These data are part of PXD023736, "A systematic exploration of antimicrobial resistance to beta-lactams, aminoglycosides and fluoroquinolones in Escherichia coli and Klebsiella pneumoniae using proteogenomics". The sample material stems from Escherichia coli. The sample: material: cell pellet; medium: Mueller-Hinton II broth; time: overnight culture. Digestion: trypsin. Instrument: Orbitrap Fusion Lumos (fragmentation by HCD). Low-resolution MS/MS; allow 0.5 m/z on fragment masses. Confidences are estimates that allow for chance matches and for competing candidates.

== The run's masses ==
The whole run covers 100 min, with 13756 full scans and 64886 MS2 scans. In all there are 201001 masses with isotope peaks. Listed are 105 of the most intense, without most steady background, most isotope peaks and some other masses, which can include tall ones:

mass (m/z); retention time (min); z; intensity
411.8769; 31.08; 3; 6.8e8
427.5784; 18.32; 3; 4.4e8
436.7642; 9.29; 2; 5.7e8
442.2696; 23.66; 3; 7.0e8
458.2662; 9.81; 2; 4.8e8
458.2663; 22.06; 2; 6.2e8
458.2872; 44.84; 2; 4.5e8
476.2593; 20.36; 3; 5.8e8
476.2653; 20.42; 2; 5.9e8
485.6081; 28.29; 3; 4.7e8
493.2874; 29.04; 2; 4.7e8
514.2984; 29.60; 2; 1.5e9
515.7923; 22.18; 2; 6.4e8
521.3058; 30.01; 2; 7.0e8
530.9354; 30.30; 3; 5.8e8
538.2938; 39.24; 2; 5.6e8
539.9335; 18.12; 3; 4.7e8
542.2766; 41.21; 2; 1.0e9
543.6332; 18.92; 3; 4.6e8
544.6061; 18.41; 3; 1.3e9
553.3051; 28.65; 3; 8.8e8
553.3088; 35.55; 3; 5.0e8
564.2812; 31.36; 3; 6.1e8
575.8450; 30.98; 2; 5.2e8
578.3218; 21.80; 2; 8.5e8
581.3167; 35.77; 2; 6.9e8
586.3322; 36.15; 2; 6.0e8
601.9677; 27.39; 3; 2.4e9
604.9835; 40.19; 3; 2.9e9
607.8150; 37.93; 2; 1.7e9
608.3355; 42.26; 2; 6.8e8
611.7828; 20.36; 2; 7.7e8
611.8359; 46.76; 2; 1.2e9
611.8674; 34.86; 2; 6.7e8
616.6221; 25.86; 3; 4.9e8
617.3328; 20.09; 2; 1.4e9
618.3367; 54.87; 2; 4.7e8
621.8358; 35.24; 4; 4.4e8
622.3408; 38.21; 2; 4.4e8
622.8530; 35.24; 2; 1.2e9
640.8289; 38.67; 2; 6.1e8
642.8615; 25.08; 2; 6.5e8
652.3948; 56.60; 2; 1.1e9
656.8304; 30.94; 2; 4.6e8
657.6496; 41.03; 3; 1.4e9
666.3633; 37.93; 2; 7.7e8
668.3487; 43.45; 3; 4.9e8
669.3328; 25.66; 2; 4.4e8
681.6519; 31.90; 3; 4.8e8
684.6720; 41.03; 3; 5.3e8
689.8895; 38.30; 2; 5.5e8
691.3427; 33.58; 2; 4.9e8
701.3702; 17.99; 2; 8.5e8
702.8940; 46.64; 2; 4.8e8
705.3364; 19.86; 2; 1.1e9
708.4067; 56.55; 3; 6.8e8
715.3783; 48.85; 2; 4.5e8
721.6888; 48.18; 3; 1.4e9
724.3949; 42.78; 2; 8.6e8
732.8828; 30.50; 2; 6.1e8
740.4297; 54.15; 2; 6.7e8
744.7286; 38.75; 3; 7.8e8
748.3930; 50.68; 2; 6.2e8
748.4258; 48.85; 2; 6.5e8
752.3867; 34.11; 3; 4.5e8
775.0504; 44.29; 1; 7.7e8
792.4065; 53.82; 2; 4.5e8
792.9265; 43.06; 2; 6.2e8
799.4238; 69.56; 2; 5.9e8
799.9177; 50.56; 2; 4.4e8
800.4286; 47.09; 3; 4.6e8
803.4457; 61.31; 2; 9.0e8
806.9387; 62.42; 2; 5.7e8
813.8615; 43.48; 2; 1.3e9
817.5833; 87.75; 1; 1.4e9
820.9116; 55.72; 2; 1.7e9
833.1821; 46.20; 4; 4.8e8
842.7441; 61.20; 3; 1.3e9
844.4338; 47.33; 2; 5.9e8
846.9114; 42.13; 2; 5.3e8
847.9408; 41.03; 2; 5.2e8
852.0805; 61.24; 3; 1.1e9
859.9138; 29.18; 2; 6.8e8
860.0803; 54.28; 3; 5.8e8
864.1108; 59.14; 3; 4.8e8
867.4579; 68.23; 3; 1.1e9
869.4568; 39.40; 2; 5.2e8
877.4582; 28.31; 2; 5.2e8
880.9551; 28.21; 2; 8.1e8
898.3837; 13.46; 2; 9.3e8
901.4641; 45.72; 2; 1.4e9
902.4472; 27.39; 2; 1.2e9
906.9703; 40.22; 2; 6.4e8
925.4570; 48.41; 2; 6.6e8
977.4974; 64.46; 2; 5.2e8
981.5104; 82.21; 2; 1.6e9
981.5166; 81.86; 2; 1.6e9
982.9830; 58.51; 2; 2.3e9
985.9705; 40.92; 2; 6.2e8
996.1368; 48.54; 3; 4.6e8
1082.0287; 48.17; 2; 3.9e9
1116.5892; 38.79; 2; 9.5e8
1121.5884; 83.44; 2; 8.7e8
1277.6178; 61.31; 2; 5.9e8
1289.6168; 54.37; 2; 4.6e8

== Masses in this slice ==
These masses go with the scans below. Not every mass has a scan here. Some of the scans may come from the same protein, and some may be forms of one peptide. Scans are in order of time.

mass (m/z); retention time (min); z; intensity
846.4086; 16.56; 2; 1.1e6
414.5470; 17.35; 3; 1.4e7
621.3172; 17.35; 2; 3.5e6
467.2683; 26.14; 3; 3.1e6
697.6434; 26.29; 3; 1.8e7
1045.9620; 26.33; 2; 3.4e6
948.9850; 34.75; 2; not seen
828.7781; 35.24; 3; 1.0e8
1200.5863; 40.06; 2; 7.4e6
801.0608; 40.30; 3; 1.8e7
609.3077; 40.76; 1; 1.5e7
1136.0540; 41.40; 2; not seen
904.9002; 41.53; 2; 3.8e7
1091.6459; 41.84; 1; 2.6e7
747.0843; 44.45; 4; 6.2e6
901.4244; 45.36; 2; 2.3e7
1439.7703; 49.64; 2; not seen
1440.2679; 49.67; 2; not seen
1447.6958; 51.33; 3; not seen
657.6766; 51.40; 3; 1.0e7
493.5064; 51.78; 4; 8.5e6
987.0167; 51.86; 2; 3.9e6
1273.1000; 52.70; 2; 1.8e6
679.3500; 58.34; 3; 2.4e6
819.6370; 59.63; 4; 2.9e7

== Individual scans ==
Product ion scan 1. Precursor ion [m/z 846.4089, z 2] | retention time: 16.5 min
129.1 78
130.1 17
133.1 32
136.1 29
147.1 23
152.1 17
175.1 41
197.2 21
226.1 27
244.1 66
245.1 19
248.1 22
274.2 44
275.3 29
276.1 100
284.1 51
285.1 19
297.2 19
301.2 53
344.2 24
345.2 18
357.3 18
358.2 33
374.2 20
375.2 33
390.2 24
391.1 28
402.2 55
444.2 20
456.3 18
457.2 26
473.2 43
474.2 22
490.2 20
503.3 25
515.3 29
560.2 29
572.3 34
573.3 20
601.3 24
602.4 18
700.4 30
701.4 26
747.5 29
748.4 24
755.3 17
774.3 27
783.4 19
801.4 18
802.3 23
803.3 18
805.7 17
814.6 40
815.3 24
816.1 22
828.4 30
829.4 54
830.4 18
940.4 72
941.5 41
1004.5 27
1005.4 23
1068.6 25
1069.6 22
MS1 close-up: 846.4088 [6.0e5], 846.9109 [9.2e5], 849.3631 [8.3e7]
Assignments: 147.1: y(1)+, 244.1: y(2)+, 301.2: y(3)+, 402.2: y(4)+, 515.3: y(5)+, 1004.5: y(10)+, 276.1: b(2)+, 375.2: b(3)+, 560.2: b(5)+, 129.1: y(1)-H2O+, 226.1: y(2)-H2O+, 284.1: y(3)-NH3+, 248.1: a(2)+
Plausible peptides:
1. DC(+57.02)VNAKGEGM(+15.99)VLTGPK, firm, 99%

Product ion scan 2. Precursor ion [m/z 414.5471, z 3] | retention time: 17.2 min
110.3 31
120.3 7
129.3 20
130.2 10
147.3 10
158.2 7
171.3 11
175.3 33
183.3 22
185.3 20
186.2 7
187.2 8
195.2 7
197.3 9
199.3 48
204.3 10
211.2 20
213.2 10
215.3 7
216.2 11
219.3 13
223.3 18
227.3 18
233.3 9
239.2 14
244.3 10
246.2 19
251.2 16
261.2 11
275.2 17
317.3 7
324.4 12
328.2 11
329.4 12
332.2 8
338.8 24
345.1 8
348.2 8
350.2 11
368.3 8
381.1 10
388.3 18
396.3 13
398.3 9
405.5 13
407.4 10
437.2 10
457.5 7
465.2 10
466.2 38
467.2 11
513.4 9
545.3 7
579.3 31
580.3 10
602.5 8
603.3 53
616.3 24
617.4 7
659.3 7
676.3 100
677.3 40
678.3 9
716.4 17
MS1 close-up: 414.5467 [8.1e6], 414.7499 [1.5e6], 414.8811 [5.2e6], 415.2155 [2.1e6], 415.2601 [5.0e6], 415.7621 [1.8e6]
Assignments: 175.3: y(1)+, 183.3: y(2)++, 466.2: y(3)+, 579.3: y(4)+, 676.3: y(5)+, 338.8: y(5)++, 407.4: y(6)++, 328.2: b(3)+, 332.2: b(6)++, 158.2: y(1)-NH3+, 659.3: y(5)-NH3+, 467.2: y(3)+ 13C, 580.3: y(4)+ 13C, 677.3: y(5)+ 13C
Plausible peptides:
1. TPETHPLTW(+3.99)R, good, 90%

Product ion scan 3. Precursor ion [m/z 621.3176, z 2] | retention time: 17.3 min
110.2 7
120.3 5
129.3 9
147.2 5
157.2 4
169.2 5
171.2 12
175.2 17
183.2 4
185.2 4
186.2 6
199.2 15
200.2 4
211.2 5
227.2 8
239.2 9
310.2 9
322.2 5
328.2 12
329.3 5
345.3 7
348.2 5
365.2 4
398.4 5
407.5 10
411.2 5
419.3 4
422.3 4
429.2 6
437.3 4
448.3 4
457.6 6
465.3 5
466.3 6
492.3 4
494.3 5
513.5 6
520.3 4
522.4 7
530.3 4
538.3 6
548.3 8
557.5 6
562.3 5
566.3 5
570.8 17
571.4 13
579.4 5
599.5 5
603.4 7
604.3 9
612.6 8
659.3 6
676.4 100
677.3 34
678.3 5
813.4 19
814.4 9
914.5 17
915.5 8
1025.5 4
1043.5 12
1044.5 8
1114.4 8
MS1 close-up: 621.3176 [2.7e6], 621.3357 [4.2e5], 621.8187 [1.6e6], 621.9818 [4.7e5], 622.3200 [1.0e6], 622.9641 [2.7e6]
Same neutral mass as scan 2, at another charge and at about the same time. Recurring here: that scan's b(3)+, y(1)+, y(3)+, y(4)+, y(5)+ and y(6)++.
Assignments: 175.2: y(1)+, 365.2: y(2)+, 466.3: y(3)+, 579.4: y(4)+, 676.4: y(5)+, 813.4: y(6)+, 407.5: y(6)++, 914.5: y(7)+, 1043.5: y(8)+, 522.4: y(8)++, 570.8: y(9)++, 199.2: b(2)+, 328.2: b(3)+, 429.2: b(4)+, 566.3: b(5)+, 157.2: y(1)-H2O+, 348.2: y(2)-NH3+, 659.3: y(5)-NH3+, 1025.5: y(8)-H2O+, 310.2: b(3)-H2O+, 411.2: b(4)-H2O+, 548.3: b(5)-H2O+, 171.2: a(2)+, 612.6: precursor-H2O++, 677.3: y(5)+ 13C, 814.4: y(6)+ 13C, 915.5: y(7)+ 13C, 1044.5: y(8)+ 13C
Plausible peptides:
1. TPETHPLTW(+3.99)R, good, 90%

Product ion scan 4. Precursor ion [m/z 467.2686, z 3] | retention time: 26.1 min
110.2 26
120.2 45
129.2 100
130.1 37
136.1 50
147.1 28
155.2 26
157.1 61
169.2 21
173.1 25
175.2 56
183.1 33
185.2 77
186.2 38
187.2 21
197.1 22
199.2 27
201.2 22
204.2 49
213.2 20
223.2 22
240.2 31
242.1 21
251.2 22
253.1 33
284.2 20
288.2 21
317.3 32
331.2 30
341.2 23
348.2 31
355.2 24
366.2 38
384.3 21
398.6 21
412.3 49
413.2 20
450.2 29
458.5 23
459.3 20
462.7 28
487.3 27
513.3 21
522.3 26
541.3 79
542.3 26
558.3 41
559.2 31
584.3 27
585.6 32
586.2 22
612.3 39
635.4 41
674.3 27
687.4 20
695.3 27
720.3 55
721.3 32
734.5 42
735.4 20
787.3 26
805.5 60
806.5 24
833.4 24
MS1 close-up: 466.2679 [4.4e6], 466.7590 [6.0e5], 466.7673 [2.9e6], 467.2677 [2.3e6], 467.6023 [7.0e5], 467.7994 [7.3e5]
Assignments: 147.1: y(1)+, 204.2: y(2)+, 317.3: y(3)+, 487.3: y(5)+, 558.3: y(6)+, 687.4: y(7)+, 341.2: b(3)+, 541.3: b(5)+, 612.3: b(6)+, 695.3: b(7)-H2O+, 384.3: a(4)+, 513.3: a(5)+, 584.3: a(6)+, 129.2: a(1)+ or y(1)-H2O+, 412.3: b(4)+ or y(4)-H2O+
Plausible peptides:
1. RAIAEATEAGLLGK, firm, 99%

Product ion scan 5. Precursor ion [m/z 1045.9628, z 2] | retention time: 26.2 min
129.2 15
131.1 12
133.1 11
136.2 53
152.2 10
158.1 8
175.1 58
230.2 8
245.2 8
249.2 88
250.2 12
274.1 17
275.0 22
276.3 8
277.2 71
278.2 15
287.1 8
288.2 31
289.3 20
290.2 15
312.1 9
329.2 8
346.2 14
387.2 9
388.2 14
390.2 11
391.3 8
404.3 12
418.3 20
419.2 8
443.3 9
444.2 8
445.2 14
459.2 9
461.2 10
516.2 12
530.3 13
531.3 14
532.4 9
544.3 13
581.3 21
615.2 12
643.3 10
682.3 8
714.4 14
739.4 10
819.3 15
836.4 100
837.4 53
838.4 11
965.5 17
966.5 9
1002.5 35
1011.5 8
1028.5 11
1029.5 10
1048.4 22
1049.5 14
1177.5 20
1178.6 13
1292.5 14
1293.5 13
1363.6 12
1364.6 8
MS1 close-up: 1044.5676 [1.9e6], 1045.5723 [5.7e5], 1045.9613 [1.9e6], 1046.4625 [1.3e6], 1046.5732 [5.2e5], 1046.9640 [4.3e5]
Assignments: 175.1: y(1)+, 290.2: y(2)+, 418.3: y(3)+, 581.3: y(4)+, 682.3: y(5)+, 739.4: y(6)+, 836.4: y(7)+, 965.5: y(8)+, 714.4: y(12)++, 277.2: b(2)+, 390.2: b(3)+, 158.1: y(1)-NH3+, 249.2: a(2)+, 837.4: y(7)+ 13C, 966.5: y(8)+ 13C
Plausible peptides:
1. YLLC(+57.02)NADEM(+15.99)EPGTYKDR, firm, 99%

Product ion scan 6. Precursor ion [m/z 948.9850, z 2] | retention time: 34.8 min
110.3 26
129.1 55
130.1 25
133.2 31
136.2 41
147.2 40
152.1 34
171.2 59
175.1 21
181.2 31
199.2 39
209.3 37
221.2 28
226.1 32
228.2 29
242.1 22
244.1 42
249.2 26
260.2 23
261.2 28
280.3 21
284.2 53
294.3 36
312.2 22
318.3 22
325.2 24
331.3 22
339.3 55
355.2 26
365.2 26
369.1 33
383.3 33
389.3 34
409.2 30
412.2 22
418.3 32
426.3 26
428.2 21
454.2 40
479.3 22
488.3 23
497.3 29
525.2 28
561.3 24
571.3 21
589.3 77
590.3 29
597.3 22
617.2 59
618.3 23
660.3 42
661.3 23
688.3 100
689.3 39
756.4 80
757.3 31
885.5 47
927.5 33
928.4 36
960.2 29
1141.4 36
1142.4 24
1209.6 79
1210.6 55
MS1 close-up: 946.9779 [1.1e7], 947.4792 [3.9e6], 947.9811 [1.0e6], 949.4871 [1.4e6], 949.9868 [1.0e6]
Assignments: 147.2: y(1)+, 260.2: y(2)+, 331.3: y(3)+, 418.3: y(4)+, 756.4: y(7)+, 885.5: y(8)+, 1209.6: y(12)+, 249.2: b(2)+, 409.2: b(3)+, 617.2: b(5)+, 688.3: b(6)+, 1141.4: b(11)+, 571.3: b(11)++, 129.1: y(1)-H2O+, 242.1: y(2)-H2O+, 221.2: a(2)+, 589.3: a(5)+, 660.3: a(6)+, 618.3: b(5)+ 13C, 689.3: b(6)+ 13C, 757.3: y(7)+ 13C, 1142.4: b(11)+ 13C, 1210.6: y(12)+ 13C
Plausible peptides:
1. TFC(+57.02)AHAPGAVEPLQSAIK, firm, 99%

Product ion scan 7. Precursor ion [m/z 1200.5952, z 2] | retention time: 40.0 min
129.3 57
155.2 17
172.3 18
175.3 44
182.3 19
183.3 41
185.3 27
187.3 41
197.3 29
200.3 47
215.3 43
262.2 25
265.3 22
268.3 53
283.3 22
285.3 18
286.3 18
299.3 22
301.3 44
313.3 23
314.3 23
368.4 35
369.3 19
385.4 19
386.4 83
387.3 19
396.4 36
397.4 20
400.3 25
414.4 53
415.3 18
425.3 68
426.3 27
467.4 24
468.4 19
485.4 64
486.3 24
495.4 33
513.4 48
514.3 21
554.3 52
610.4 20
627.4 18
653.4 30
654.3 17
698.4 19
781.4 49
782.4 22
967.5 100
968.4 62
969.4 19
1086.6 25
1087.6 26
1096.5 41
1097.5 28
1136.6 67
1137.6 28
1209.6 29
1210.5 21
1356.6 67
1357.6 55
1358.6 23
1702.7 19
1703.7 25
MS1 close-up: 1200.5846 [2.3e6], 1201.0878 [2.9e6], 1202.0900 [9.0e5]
Assignments: 175.3: y(1)+, 262.2: y(2)+, 425.3: y(3)+, 554.3: y(4)+, 653.4: y(5)+, 781.4: y(6)+, 967.5: y(8)+, 1096.5: y(9)+, 1209.6: y(10)+, 1356.6: y(11)+, 1136.6: y(21)++, 200.3: b(2)+, 301.3: b(3)+, 414.4: b(4)+, 513.4: b(5)+, 627.4: b(6)+, 698.4: b(7)+, 182.3: b(2)-H2O+, 283.3: b(3)-H2O+, 396.4: b(4)-H2O+, 495.4: b(5)-H2O+, 610.4: b(6)-NH3+, 172.3: a(2)+, 386.4: a(4)+, 485.4: a(5)+, 415.3: b(4)+ 13C, 426.3: y(3)+ 13C, 514.3: b(5)+ 13C, 654.3: y(5)+ 13C, 782.4: y(6)+ 13C, 968.4: y(8)+ 13C, 1097.5: y(9)+ 13C, 1210.5: y(10)+ 13C, 1357.6: y(11)+ 13C
Plausible peptides:
1. KATIVNAGSSDFLEGEQVEYSR, good, 90%

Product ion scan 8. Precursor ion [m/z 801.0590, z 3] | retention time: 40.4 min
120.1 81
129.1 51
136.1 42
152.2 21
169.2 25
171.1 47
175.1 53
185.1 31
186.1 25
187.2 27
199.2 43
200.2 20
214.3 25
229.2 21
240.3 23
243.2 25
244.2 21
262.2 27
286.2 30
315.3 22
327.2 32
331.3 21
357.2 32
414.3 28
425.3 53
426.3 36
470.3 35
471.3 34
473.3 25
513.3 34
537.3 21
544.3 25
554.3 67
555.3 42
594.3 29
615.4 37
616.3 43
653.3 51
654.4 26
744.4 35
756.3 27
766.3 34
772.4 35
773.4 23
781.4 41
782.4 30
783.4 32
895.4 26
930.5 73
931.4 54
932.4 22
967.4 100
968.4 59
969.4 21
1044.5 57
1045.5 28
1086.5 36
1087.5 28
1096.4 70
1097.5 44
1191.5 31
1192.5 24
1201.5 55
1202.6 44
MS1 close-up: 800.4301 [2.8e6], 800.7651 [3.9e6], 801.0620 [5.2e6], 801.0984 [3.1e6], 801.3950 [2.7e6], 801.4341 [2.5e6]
Assignments: 175.1: y(1)+, 262.2: y(2)+, 425.3: y(3)+, 554.3: y(4)+, 653.3: y(5)+, 327.2: y(5)++, 781.4: y(6)+, 967.4: y(8)+, 1096.4: y(9)+, 414.3: b(4)+, 513.3: b(5)+, 1044.5: b(11)+, 1191.5: b(12)+, 537.3: y(4)-NH3+, 120.1: immonium F, 136.1: immonium Y, 654.4: y(5)+ 13C, 968.4: y(8)+ 13C, 1045.5: b(11)+ 13C, 1097.5: y(9)+ 13C
Plausible peptides:
1. KATIVNAGSSDFLEGEQVEYSR at M+1, tentative, 60%
2. KATIVN(+0.98)AGSSDFLEGEQVEYSR, speculative, 25%
3. something unlisted, speculative, 15%

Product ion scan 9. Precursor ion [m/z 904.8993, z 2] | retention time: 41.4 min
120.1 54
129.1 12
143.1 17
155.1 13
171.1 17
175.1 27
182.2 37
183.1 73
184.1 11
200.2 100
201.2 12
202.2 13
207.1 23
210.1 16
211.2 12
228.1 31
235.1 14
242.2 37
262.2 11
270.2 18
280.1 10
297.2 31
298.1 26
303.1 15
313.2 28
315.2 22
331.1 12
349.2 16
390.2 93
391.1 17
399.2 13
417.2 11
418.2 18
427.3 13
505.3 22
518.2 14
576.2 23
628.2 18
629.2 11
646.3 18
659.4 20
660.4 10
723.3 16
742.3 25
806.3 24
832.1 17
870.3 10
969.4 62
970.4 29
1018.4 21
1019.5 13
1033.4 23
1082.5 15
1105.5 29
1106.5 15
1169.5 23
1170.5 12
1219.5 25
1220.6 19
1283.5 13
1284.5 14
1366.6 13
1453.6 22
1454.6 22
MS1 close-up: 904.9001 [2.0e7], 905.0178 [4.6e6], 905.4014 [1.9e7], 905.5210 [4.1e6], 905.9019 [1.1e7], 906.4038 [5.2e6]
Assignments: 175.1: y(1)+, 303.1: y(3)+, 390.2: y(4)+, 505.3: y(5)+, 723.3: y(7)+, 870.3: y(8)+, 1033.4: y(9)+, 228.1: b(2)+, 315.2: b(3)+, 210.1: b(2)-H2O+, 297.2: b(3)-H2O+, 646.3: b(6)-NH3+, 200.2: a(2)+, 576.2: y(6)+ or b(5)+, 120.1: immonium F, 391.1: y(4)+ 13C
Plausible peptides:
1. QVSFNSIYM(+15.99)M(+15.99)ADSGAR, firm, 99%

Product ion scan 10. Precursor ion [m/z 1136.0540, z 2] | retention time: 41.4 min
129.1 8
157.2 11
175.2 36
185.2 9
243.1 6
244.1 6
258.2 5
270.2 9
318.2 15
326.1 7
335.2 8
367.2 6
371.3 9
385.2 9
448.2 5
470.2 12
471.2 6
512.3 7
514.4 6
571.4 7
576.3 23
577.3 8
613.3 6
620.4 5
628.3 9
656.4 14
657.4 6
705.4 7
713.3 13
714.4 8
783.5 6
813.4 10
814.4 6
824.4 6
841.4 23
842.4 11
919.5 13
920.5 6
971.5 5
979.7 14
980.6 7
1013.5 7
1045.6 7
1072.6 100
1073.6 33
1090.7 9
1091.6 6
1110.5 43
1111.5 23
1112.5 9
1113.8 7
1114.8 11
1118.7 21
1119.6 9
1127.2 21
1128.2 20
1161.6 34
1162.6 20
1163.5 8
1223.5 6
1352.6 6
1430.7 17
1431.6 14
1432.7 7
Assignments: 175.2: y(1)+, 335.2: y(2)+, 448.2: y(3)+, 576.3: y(4)+, 705.4: y(5)+, 919.5: y(7)+, 1161.6: y(9)+, 1430.7: y(12)+, 979.7: y(17)++, 185.2: b(2)+, 470.2: b(4)+, 656.4: b(6)+, 713.3: b(7)+, 841.4: b(8)+, 1110.5: b(11)+, 1223.5: b(12)+, 1352.6: b(13)+, 318.2: y(2)-NH3+, 824.4: b(8)-NH3+, 628.3: a(6)+, 813.4: a(8)+, 157.2: a(2)+ or y(1)-H2O+, 1127.2: precursor-H2O++, 577.3: y(4)+ 13C, 657.4: b(6)+ 13C, 714.4: b(7)+ 13C, 842.4: b(8)+ 13C, 1111.5: b(11)+ 13C, 1162.6: y(9)+ 13C, 1431.6: y(12)+ 13C
Plausible peptides:
1. ALERGEGQPGDIETLEQLC(+57.02)R, firm, 99%

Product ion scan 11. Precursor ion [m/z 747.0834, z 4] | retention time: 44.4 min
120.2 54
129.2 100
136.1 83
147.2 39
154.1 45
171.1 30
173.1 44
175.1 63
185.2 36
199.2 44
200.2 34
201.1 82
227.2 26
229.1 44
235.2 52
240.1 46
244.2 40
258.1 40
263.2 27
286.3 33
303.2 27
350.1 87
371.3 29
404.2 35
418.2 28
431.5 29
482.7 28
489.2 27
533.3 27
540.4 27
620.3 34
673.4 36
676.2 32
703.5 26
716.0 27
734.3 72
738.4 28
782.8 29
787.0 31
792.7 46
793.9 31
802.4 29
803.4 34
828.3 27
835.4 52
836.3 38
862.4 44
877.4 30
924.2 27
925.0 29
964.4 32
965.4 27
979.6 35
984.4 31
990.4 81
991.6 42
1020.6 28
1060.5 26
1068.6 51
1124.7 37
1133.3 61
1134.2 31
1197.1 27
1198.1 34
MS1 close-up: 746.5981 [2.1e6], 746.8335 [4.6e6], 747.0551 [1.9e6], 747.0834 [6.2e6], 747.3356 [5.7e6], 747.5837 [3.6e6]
Assignments: 175.1: y(1)+, 303.2: y(2)+, 404.2: y(3)+, 533.3: y(4)+, 620.3: y(5)+, 734.3: y(6)+, 835.4: y(7)+, 418.2: y(7)++, 964.4: y(8)+, 482.7: y(8)++, 803.4: y(13)++, 924.2: y(15)++, 1068.6: y(17)++, 1133.3: y(18)++, 1197.1: y(19)++, 235.2: b(2)+, 350.1: b(3)+, 1060.5: y(9)-H2O+
Plausible peptides:
1. SM(+15.99)DLEQEC(+57.02)EQLREELNETNSETKR at M+1, tentative, 45%
2. SM(+15.99)DLEQEC(+57.02)EQLREELN(+0.98)ETNSETKR, speculative, 25%
3. SM(+15.99)DLEQ(+0.98)EC(+57.02)EQLREELNETNSETKR, speculative, 10%
4. SM(+15.99)DLEQEC(+57.02)EQ(+0.98)LREELNETNSETKR, speculative, 5%
5. something unlisted, speculative, 15%

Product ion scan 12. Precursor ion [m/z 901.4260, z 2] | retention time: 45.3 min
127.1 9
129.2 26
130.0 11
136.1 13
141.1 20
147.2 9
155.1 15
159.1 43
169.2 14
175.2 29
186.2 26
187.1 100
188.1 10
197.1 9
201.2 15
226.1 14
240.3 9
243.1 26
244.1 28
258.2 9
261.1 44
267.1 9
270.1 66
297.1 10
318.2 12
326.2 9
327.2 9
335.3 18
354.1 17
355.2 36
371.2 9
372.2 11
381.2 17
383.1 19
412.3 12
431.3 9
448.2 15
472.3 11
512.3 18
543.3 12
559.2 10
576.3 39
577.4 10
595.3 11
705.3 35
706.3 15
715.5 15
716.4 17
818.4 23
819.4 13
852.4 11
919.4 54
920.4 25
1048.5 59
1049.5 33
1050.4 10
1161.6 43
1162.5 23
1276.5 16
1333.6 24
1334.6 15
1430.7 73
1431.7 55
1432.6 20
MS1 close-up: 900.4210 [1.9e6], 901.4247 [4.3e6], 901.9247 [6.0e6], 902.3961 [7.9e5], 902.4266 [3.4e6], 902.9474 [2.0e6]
Compared with scan 10, this peptide measures about 469.26 Da lighter. The peaks in common include scan 10's y(1)+, y(2)+, y(3)+, y(4)+, y(5)+, y(7)+, y(9)+ and y(12)+. Shifted by that mass: scan 10's b(6)+ to 187.1 (b(2)+ here), b(7)+ to 244.1 (b(3)+ here), b(8)+ to 372.2 (b(4)+ here).
Assignments: 175.2: y(1)+, 335.3: y(2)+, 448.2: y(3)+, 576.3: y(4)+, 705.3: y(5)+, 818.4: y(6)+, 919.4: y(7)+, 1048.5: y(8)+, 1161.6: y(9)+, 1276.5: y(10)+, 1333.6: y(11)+, 1430.7: y(12)+, 187.1: b(2)+, 244.1: b(3)+, 372.2: b(4)+, 431.3: y(3)-NH3+, 559.2: y(4)-NH3+, 226.1: b(3)-H2O+, 354.1: b(4)-H2O+, 355.2: b(4)-NH3+, 159.1: a(2)+, 577.4: y(4)+ 13C, 706.3: y(5)+ 13C, 819.4: y(6)+ 13C, 920.4: y(7)+ 13C, 1049.5: y(8)+ 13C, 1162.5: y(9)+ 13C, 1334.6: y(11)+ 13C, 1431.7: y(12)+ 13C
Plausible peptides:
1. GEGQPGDIETLEQLC(+57.02)R, firm, 99%

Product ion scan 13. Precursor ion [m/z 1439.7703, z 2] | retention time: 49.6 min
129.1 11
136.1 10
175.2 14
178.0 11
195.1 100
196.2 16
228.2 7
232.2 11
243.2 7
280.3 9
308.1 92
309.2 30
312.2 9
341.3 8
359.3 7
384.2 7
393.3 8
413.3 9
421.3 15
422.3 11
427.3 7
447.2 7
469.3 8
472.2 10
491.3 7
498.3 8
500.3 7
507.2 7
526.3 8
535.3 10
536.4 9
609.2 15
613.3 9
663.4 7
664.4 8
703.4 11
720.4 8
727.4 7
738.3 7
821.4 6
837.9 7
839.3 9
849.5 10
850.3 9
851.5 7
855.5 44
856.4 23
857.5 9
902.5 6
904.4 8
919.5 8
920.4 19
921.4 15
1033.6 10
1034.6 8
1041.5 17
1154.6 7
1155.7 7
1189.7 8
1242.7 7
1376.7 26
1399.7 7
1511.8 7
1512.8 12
Assignments: 175.2: y(1)+, 664.4: y(5)+, 919.5: y(8)+, 195.1: b(2)+, 308.1: b(3)+, 421.3: b(4)+, 535.3: b(5)+, 663.4: b(6)+, 720.4: b(7)+, 849.5: b(8)+, 920.4: b(9)+, 1033.6: b(10)+, 1189.7: b(12)+, 178.0: b(2)-NH3+, 703.4: b(7)-NH3+, 280.3: a(3)+, 393.3: a(4)+, 507.2: a(5)+, 821.4: a(8)+, 1034.6: b(10)+ 13C
Plausible peptides:
1. GHIINKGEAIGVIAAQSIGEPGTQLTM(+15.99)R at M+1, firm, 98%

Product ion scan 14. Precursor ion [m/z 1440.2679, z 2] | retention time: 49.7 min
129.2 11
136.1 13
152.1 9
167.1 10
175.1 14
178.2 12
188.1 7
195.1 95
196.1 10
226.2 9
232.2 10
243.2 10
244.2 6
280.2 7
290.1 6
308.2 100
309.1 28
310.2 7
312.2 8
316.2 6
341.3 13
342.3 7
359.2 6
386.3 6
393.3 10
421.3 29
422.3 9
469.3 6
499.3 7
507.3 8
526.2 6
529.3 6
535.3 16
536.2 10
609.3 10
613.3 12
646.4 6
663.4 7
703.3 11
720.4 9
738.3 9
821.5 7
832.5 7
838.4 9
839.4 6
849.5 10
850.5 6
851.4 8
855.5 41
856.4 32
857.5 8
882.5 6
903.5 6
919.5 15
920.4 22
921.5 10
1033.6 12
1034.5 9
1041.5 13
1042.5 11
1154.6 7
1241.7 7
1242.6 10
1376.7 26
Assignments: 175.1: y(1)+, 919.5: y(8)+, 195.1: b(2)+, 308.2: b(3)+, 421.3: b(4)+, 535.3: b(5)+, 663.4: b(6)+, 720.4: b(7)+, 849.5: b(8)+, 920.4: b(9)+, 1033.6: b(10)+, 290.1: b(3)-H2O+, 703.3: b(7)-NH3+, 832.5: b(8)-NH3+, 903.5: b(9)-NH3+, 167.1: a(2)+, 280.2: a(3)+, 393.3: a(4)+, 507.3: a(5)+, 821.5: a(8)+, 422.3: b(4)+ 13C, 850.5: b(8)+ 13C, 921.5: b(9)+ 13C, 1034.5: b(10)+ 13C
Plausible peptides:
1. GHIINKGEAIGVIAAQSIGEPGTQLTM(+15.99)R at M+2, good, 85%
2. something unlisted, speculative, 15%

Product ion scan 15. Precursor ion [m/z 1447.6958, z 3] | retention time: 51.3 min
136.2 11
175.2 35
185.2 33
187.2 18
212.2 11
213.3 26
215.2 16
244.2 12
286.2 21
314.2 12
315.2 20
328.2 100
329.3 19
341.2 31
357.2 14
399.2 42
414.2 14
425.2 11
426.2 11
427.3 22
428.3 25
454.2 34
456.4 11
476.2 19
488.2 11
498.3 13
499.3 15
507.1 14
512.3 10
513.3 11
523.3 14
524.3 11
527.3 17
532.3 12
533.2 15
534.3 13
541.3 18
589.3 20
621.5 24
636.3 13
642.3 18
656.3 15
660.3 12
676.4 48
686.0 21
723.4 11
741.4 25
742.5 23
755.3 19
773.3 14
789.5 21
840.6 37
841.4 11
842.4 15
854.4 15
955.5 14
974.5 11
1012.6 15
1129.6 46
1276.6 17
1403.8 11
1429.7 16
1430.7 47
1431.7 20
Assignments: 175.2: y(1)+, 656.3: y(5)+, 1012.6: y(8)+, 507.1: y(8)++, 621.5: y(11)++, 686.0: y(12)++, 840.6: y(15)++, 213.3: b(2)+, 328.2: b(3)+, 427.3: b(4)+, 498.3: b(5)+, 741.4: b(7)+, 854.4: b(8)+, 1429.7: b(26)++, 428.3: y(3)-H2O+, 723.4: b(7)-H2O+, 185.2: a(2)+
Plausible peptides:
1. LVDVAQDLVVTEDDC(+57.02)GTHEGIM(+15.99)M(+15.99)TPVIEGGDVKEPLRDR, good, 90%

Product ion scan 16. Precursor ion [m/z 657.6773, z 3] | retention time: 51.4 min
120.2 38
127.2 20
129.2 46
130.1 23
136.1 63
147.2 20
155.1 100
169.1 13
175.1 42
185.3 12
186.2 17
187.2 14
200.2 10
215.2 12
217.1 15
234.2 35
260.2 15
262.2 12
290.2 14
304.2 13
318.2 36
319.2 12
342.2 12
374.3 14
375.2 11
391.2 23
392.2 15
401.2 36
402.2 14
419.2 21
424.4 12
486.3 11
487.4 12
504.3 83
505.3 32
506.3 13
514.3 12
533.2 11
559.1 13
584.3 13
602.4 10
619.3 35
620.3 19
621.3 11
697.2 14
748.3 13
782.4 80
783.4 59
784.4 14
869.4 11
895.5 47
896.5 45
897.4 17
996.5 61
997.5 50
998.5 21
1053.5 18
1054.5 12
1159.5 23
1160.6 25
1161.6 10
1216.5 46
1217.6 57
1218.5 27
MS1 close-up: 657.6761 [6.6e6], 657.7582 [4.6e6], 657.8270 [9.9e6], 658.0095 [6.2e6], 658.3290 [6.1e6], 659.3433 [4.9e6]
Assignments: 147.2: y(1)+, 260.2: y(2)+, 424.4: y(6)++, 559.1: y(9)++, 602.4: y(10)++, 342.2: b(3)+, 584.3: b(5)+, 697.2: b(6)+, 1053.5: b(10)+, 129.2: y(1)-H2O+, 419.2: b(8)-H2O++, 120.2: immonium F, 1054.5: b(10)+ 13C
Plausible peptides:
1. M(+15.99)GHIELASPTAHIW(+3.99)FLK, speculative, 35%
2. something unlisted, fair, 65%

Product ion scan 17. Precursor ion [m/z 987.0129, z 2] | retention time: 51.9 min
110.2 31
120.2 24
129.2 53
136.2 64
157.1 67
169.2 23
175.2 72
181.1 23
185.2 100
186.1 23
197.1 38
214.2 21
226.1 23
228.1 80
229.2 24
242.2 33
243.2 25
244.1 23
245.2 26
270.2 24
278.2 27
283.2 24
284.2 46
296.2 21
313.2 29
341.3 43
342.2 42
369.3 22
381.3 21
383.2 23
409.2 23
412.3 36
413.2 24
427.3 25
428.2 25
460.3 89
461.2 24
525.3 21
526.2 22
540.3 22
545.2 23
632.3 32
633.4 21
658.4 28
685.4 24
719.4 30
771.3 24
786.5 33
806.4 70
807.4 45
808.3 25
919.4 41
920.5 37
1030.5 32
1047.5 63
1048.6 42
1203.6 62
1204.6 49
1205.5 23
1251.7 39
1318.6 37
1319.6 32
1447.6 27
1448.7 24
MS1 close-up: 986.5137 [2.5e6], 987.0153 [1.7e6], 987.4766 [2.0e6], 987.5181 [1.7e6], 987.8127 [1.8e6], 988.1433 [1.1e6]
Assignments: 175.2: y(1)+, 460.3: y(4)+, 632.3: y(6)+, 719.4: y(7)+, 806.4: y(8)+, 919.4: y(9)+, 1047.5: y(10)+, 1203.6: y(12)+, 1318.6: y(13)+, 1447.6: y(14)+, 185.2: b(2)+, 284.2: b(3)+, 413.2: b(4)+, 526.2: b(5)+, 228.1: y(2)-H2O+, 341.3: y(3)-H2O+, 157.1: a(2)+ or y(1)-H2O+, 461.2: y(4)+ 13C, 807.4: y(8)+ 13C, 1048.6: y(10)+ 13C, 1204.6: y(12)+ 13C, 1319.6: y(13)+ 13C, 1448.7: y(14)+ 13C
Plausible peptides:
1. AIVQ(+0.98)LEDGVQISSGDTLAR, tentative, 45%
2. AIVQLEDGVQ(+0.98)ISSGDTLAR, speculative, 35%
3. something unlisted, speculative, 20%
The fragments leave the site open.

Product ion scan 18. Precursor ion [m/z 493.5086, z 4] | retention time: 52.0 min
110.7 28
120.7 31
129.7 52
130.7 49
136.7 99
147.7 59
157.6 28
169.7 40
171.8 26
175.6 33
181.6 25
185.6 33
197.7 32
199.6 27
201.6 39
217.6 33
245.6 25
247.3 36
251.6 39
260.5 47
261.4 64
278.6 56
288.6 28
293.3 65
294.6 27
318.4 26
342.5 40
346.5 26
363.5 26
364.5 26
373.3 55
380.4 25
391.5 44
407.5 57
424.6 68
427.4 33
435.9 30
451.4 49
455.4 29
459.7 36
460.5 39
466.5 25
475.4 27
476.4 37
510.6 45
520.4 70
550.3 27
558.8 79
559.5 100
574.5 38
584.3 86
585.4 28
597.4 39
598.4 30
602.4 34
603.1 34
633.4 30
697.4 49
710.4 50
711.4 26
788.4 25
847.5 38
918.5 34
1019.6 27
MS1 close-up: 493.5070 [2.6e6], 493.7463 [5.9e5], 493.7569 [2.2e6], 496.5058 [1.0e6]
Assignments: 260.5: y(2)+, 407.5: y(3)+, 597.4: y(4)+, 710.4: y(5)+, 847.5: y(6)+, 918.5: y(7)+, 1019.6: y(8)+, 510.6: y(8)++, 558.8: y(9)++, 373.3: y(9)+++, 602.4: y(10)++, 171.8: b(3)++, 455.4: b(4)+, 584.3: b(5)+, 697.4: b(6)+, 585.4: b(5)+ 13C, 711.4: y(5)+ 13C
Plausible peptides:
1. M(+15.99)GHIELASPTAHIW(+3.99)FLK, good, 90%

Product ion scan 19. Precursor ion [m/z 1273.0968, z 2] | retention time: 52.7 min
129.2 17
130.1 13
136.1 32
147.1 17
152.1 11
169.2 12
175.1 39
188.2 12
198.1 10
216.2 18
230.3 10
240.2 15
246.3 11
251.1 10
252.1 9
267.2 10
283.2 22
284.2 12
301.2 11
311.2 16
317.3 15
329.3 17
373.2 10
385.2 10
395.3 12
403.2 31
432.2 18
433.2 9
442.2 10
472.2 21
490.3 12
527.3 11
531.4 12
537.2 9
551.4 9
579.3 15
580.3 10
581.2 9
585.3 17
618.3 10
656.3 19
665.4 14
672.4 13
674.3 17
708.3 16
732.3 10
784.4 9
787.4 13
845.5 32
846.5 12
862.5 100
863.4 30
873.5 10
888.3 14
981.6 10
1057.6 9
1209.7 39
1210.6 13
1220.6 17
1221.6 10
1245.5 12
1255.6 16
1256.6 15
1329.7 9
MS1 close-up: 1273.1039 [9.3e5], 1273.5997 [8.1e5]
Assignments: 147.1: y(1)+, 246.3: y(2)+, 317.3: y(3)+, 432.2: y(4)+, 531.4: y(5)+, 618.3: y(6)+, 732.3: y(7)+, 216.2: b(2)+, 329.3: b(3)+, 442.2: b(4)+, 579.3: b(5)+, 708.3: b(6)+, 1329.7: b(10)+, 129.2: y(1)-H2O+, 198.1: b(2)-H2O+, 311.2: b(3)-H2O+, 188.2: a(2)+, 301.2: a(3)+, 551.4: a(5)+
Plausible peptides:
1. NTLLHEQW(+31.99)C(+57.02)DLLEENSVDAVK, good, 85%
2. something unlisted, speculative, 15%

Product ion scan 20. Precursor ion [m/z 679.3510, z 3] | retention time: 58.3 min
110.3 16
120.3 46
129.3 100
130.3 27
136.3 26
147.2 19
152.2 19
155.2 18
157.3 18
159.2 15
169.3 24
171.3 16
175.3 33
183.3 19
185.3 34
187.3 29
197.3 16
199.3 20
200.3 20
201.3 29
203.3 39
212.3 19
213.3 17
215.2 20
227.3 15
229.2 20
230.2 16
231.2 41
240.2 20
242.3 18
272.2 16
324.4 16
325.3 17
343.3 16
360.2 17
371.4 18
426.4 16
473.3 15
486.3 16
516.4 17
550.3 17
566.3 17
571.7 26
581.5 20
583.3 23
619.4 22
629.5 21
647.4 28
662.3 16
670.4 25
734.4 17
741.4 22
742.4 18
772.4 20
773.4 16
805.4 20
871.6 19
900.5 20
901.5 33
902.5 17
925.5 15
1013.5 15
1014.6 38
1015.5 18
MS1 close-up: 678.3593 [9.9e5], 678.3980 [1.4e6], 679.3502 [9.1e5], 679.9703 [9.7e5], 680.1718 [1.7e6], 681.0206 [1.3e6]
Assignments: 175.3: y(1)+, 550.3: y(4)+, 647.4: y(5)+, 324.4: y(5)++, 734.4: y(6)+, 805.4: y(7)+, 231.2: b(2)+, 360.2: b(3)+, 157.3: y(1)-H2O+, 629.5: y(5)-H2O+, 900.5: y(8)-H2O+, 901.5: y(8)-NH3+, 203.3: a(2)+, 120.3: immonium F, 902.5: y(8)-NH3+ 13C
Plausible peptides:
1. TEEFDAIKIALASPDM(+15.99)IR, good, 90%

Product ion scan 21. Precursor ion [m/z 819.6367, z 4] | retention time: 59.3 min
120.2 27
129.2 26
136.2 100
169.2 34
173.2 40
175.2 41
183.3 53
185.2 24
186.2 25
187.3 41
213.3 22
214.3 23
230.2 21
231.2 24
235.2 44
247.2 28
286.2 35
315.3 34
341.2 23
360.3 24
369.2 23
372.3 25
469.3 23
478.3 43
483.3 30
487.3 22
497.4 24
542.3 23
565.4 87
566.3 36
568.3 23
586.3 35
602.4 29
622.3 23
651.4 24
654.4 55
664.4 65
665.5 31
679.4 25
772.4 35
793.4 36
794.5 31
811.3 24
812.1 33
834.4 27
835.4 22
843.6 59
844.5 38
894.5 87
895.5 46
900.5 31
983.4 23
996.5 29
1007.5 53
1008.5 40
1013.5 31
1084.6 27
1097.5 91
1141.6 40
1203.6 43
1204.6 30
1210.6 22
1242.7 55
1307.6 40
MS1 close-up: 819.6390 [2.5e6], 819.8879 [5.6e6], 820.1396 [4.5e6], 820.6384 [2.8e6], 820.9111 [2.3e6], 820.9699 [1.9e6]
Assignments: 175.2: y(1)+, 478.3: y(4)+, 565.4: y(5)+, 664.4: y(6)+, 793.4: y(7)+, 894.5: y(8)+, 1007.5: y(9)+, 1203.6: y(11)+, 602.4: y(11)++, 843.6: y(15)++, 996.5: y(17)++, 173.2: b(2)+, 230.2: b(3)+, 487.3: b(5)+, 586.3: b(6)+, 900.5: b(10)+, 834.4: y(15)-H2O++, 341.2: b(4)-H2O+, 469.3: b(5)-H2O+, 568.3: b(6)-H2O+, 983.4: b(11)-H2O+, 120.2: immonium F, 566.3: y(5)+ 13C, 665.5: y(6)+ 13C, 895.5: y(8)+ 13C, 1008.5: y(9)+ 13C, 1204.6: y(11)+ 13C
Plausible peptides:
1. GDGEQVAGGETVANW(+3.99)DPHTM(+15.99)PVITEVSGFVR, fair, 80%
2. something unlisted, speculative, 20%

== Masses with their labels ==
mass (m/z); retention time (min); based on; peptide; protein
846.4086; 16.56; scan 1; DC(+57.02)VNAKGEGM(+15.99)VLTGPK; rpoC
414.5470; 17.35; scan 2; TPETHPLTW(+3.99)R; nuoF
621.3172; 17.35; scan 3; TPETHPLTW(+3.99)R; nuoF
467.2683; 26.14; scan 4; RAIAEATEAGLLGK; nuoF
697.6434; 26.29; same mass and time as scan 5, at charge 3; YLLC(+57.02)NADEM(+15.99)EPGTYKDR; nuoF
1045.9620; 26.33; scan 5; YLLC(+57.02)NADEM(+15.99)EPGTYKDR; nuoF
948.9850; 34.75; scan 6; TFC(+57.02)AHAPGAVEPLQSAIK; nuoF
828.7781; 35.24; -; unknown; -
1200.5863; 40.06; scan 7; KATIVNAGSSDFLEGEQVEYSR; rpoC
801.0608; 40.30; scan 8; KATIVNAGSSDFLEGEQVEYSR at M+1 (modification uncertain); rpoC
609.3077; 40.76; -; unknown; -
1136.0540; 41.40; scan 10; ALERGEGQPGDIETLEQLC(+57.02)R; nuoF
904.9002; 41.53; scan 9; QVSFNSIYM(+15.99)M(+15.99)ADSGAR; rpoC
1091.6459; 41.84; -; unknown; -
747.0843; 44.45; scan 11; SM(+15.99)DLEQEC(+57.02)EQLREELNETNSETKR at M+1 (modification uncertain); rpoC
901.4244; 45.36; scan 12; GEGQPGDIETLEQLC(+57.02)R; nuoF
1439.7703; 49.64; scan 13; GHIINKGEAIGVIAAQSIGEPGTQLTM(+15.99)R at M+1; rpoC
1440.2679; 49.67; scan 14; GHIINKGEAIGVIAAQSIGEPGTQLTM(+15.99)R at M+2; rpoC
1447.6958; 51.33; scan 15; LVDVAQDLVVTEDDC(+57.02)GTHEGIM(+15.99)M(+15.99)TPVIEGGDVKEPLRDR; rpoC
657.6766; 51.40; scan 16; M(+15.99)GHIELASPTAHIW(+3.99)FLK (only a guess); rpoC, if the peptide is right
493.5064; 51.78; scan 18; M(+15.99)GHIELASPTAHIW(+3.99)FLK; rpoC
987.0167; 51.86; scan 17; AIVQ(+0.98)LEDGVQISSGDTLAR (site uncertain); rpoC
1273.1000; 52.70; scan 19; NTLLHEQW(+31.99)C(+57.02)DLLEENSVDAVK; rpoC
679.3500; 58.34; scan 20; TEEFDAIKIALASPDM(+15.99)IR; rpoC
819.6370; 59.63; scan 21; GDGEQVAGGETVANW(+3.99)DPHTM(+15.99)PVITEVSGFVR (uncertain); rpoC, if the peptide is right

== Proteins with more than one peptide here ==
- Scans 1, 7, 8, 9, 11, 13, 14, 15, 17, 18, 19 and 20: 10 peptides of DNA-directed RNA polymerase subunit beta' (rpoC, P0A8T8). These scans cover residues 14-31, 102-118, 191-214, 516-531, 716-731, 800-838, 861-881, 906-933, 1105-1123 and 1263-1284 of its 1407 residues. Scans 16 and 21 may belong here too.
- Scans 2, 3, 4, 5, 6, 10 and 12: 6 peptides of NADH-quinone oxidoreductase subunit F (nuoF, P31979). These scans cover residues 7-16, 86-102, 145-158, 370-389 and 396-413 of its 445 residues.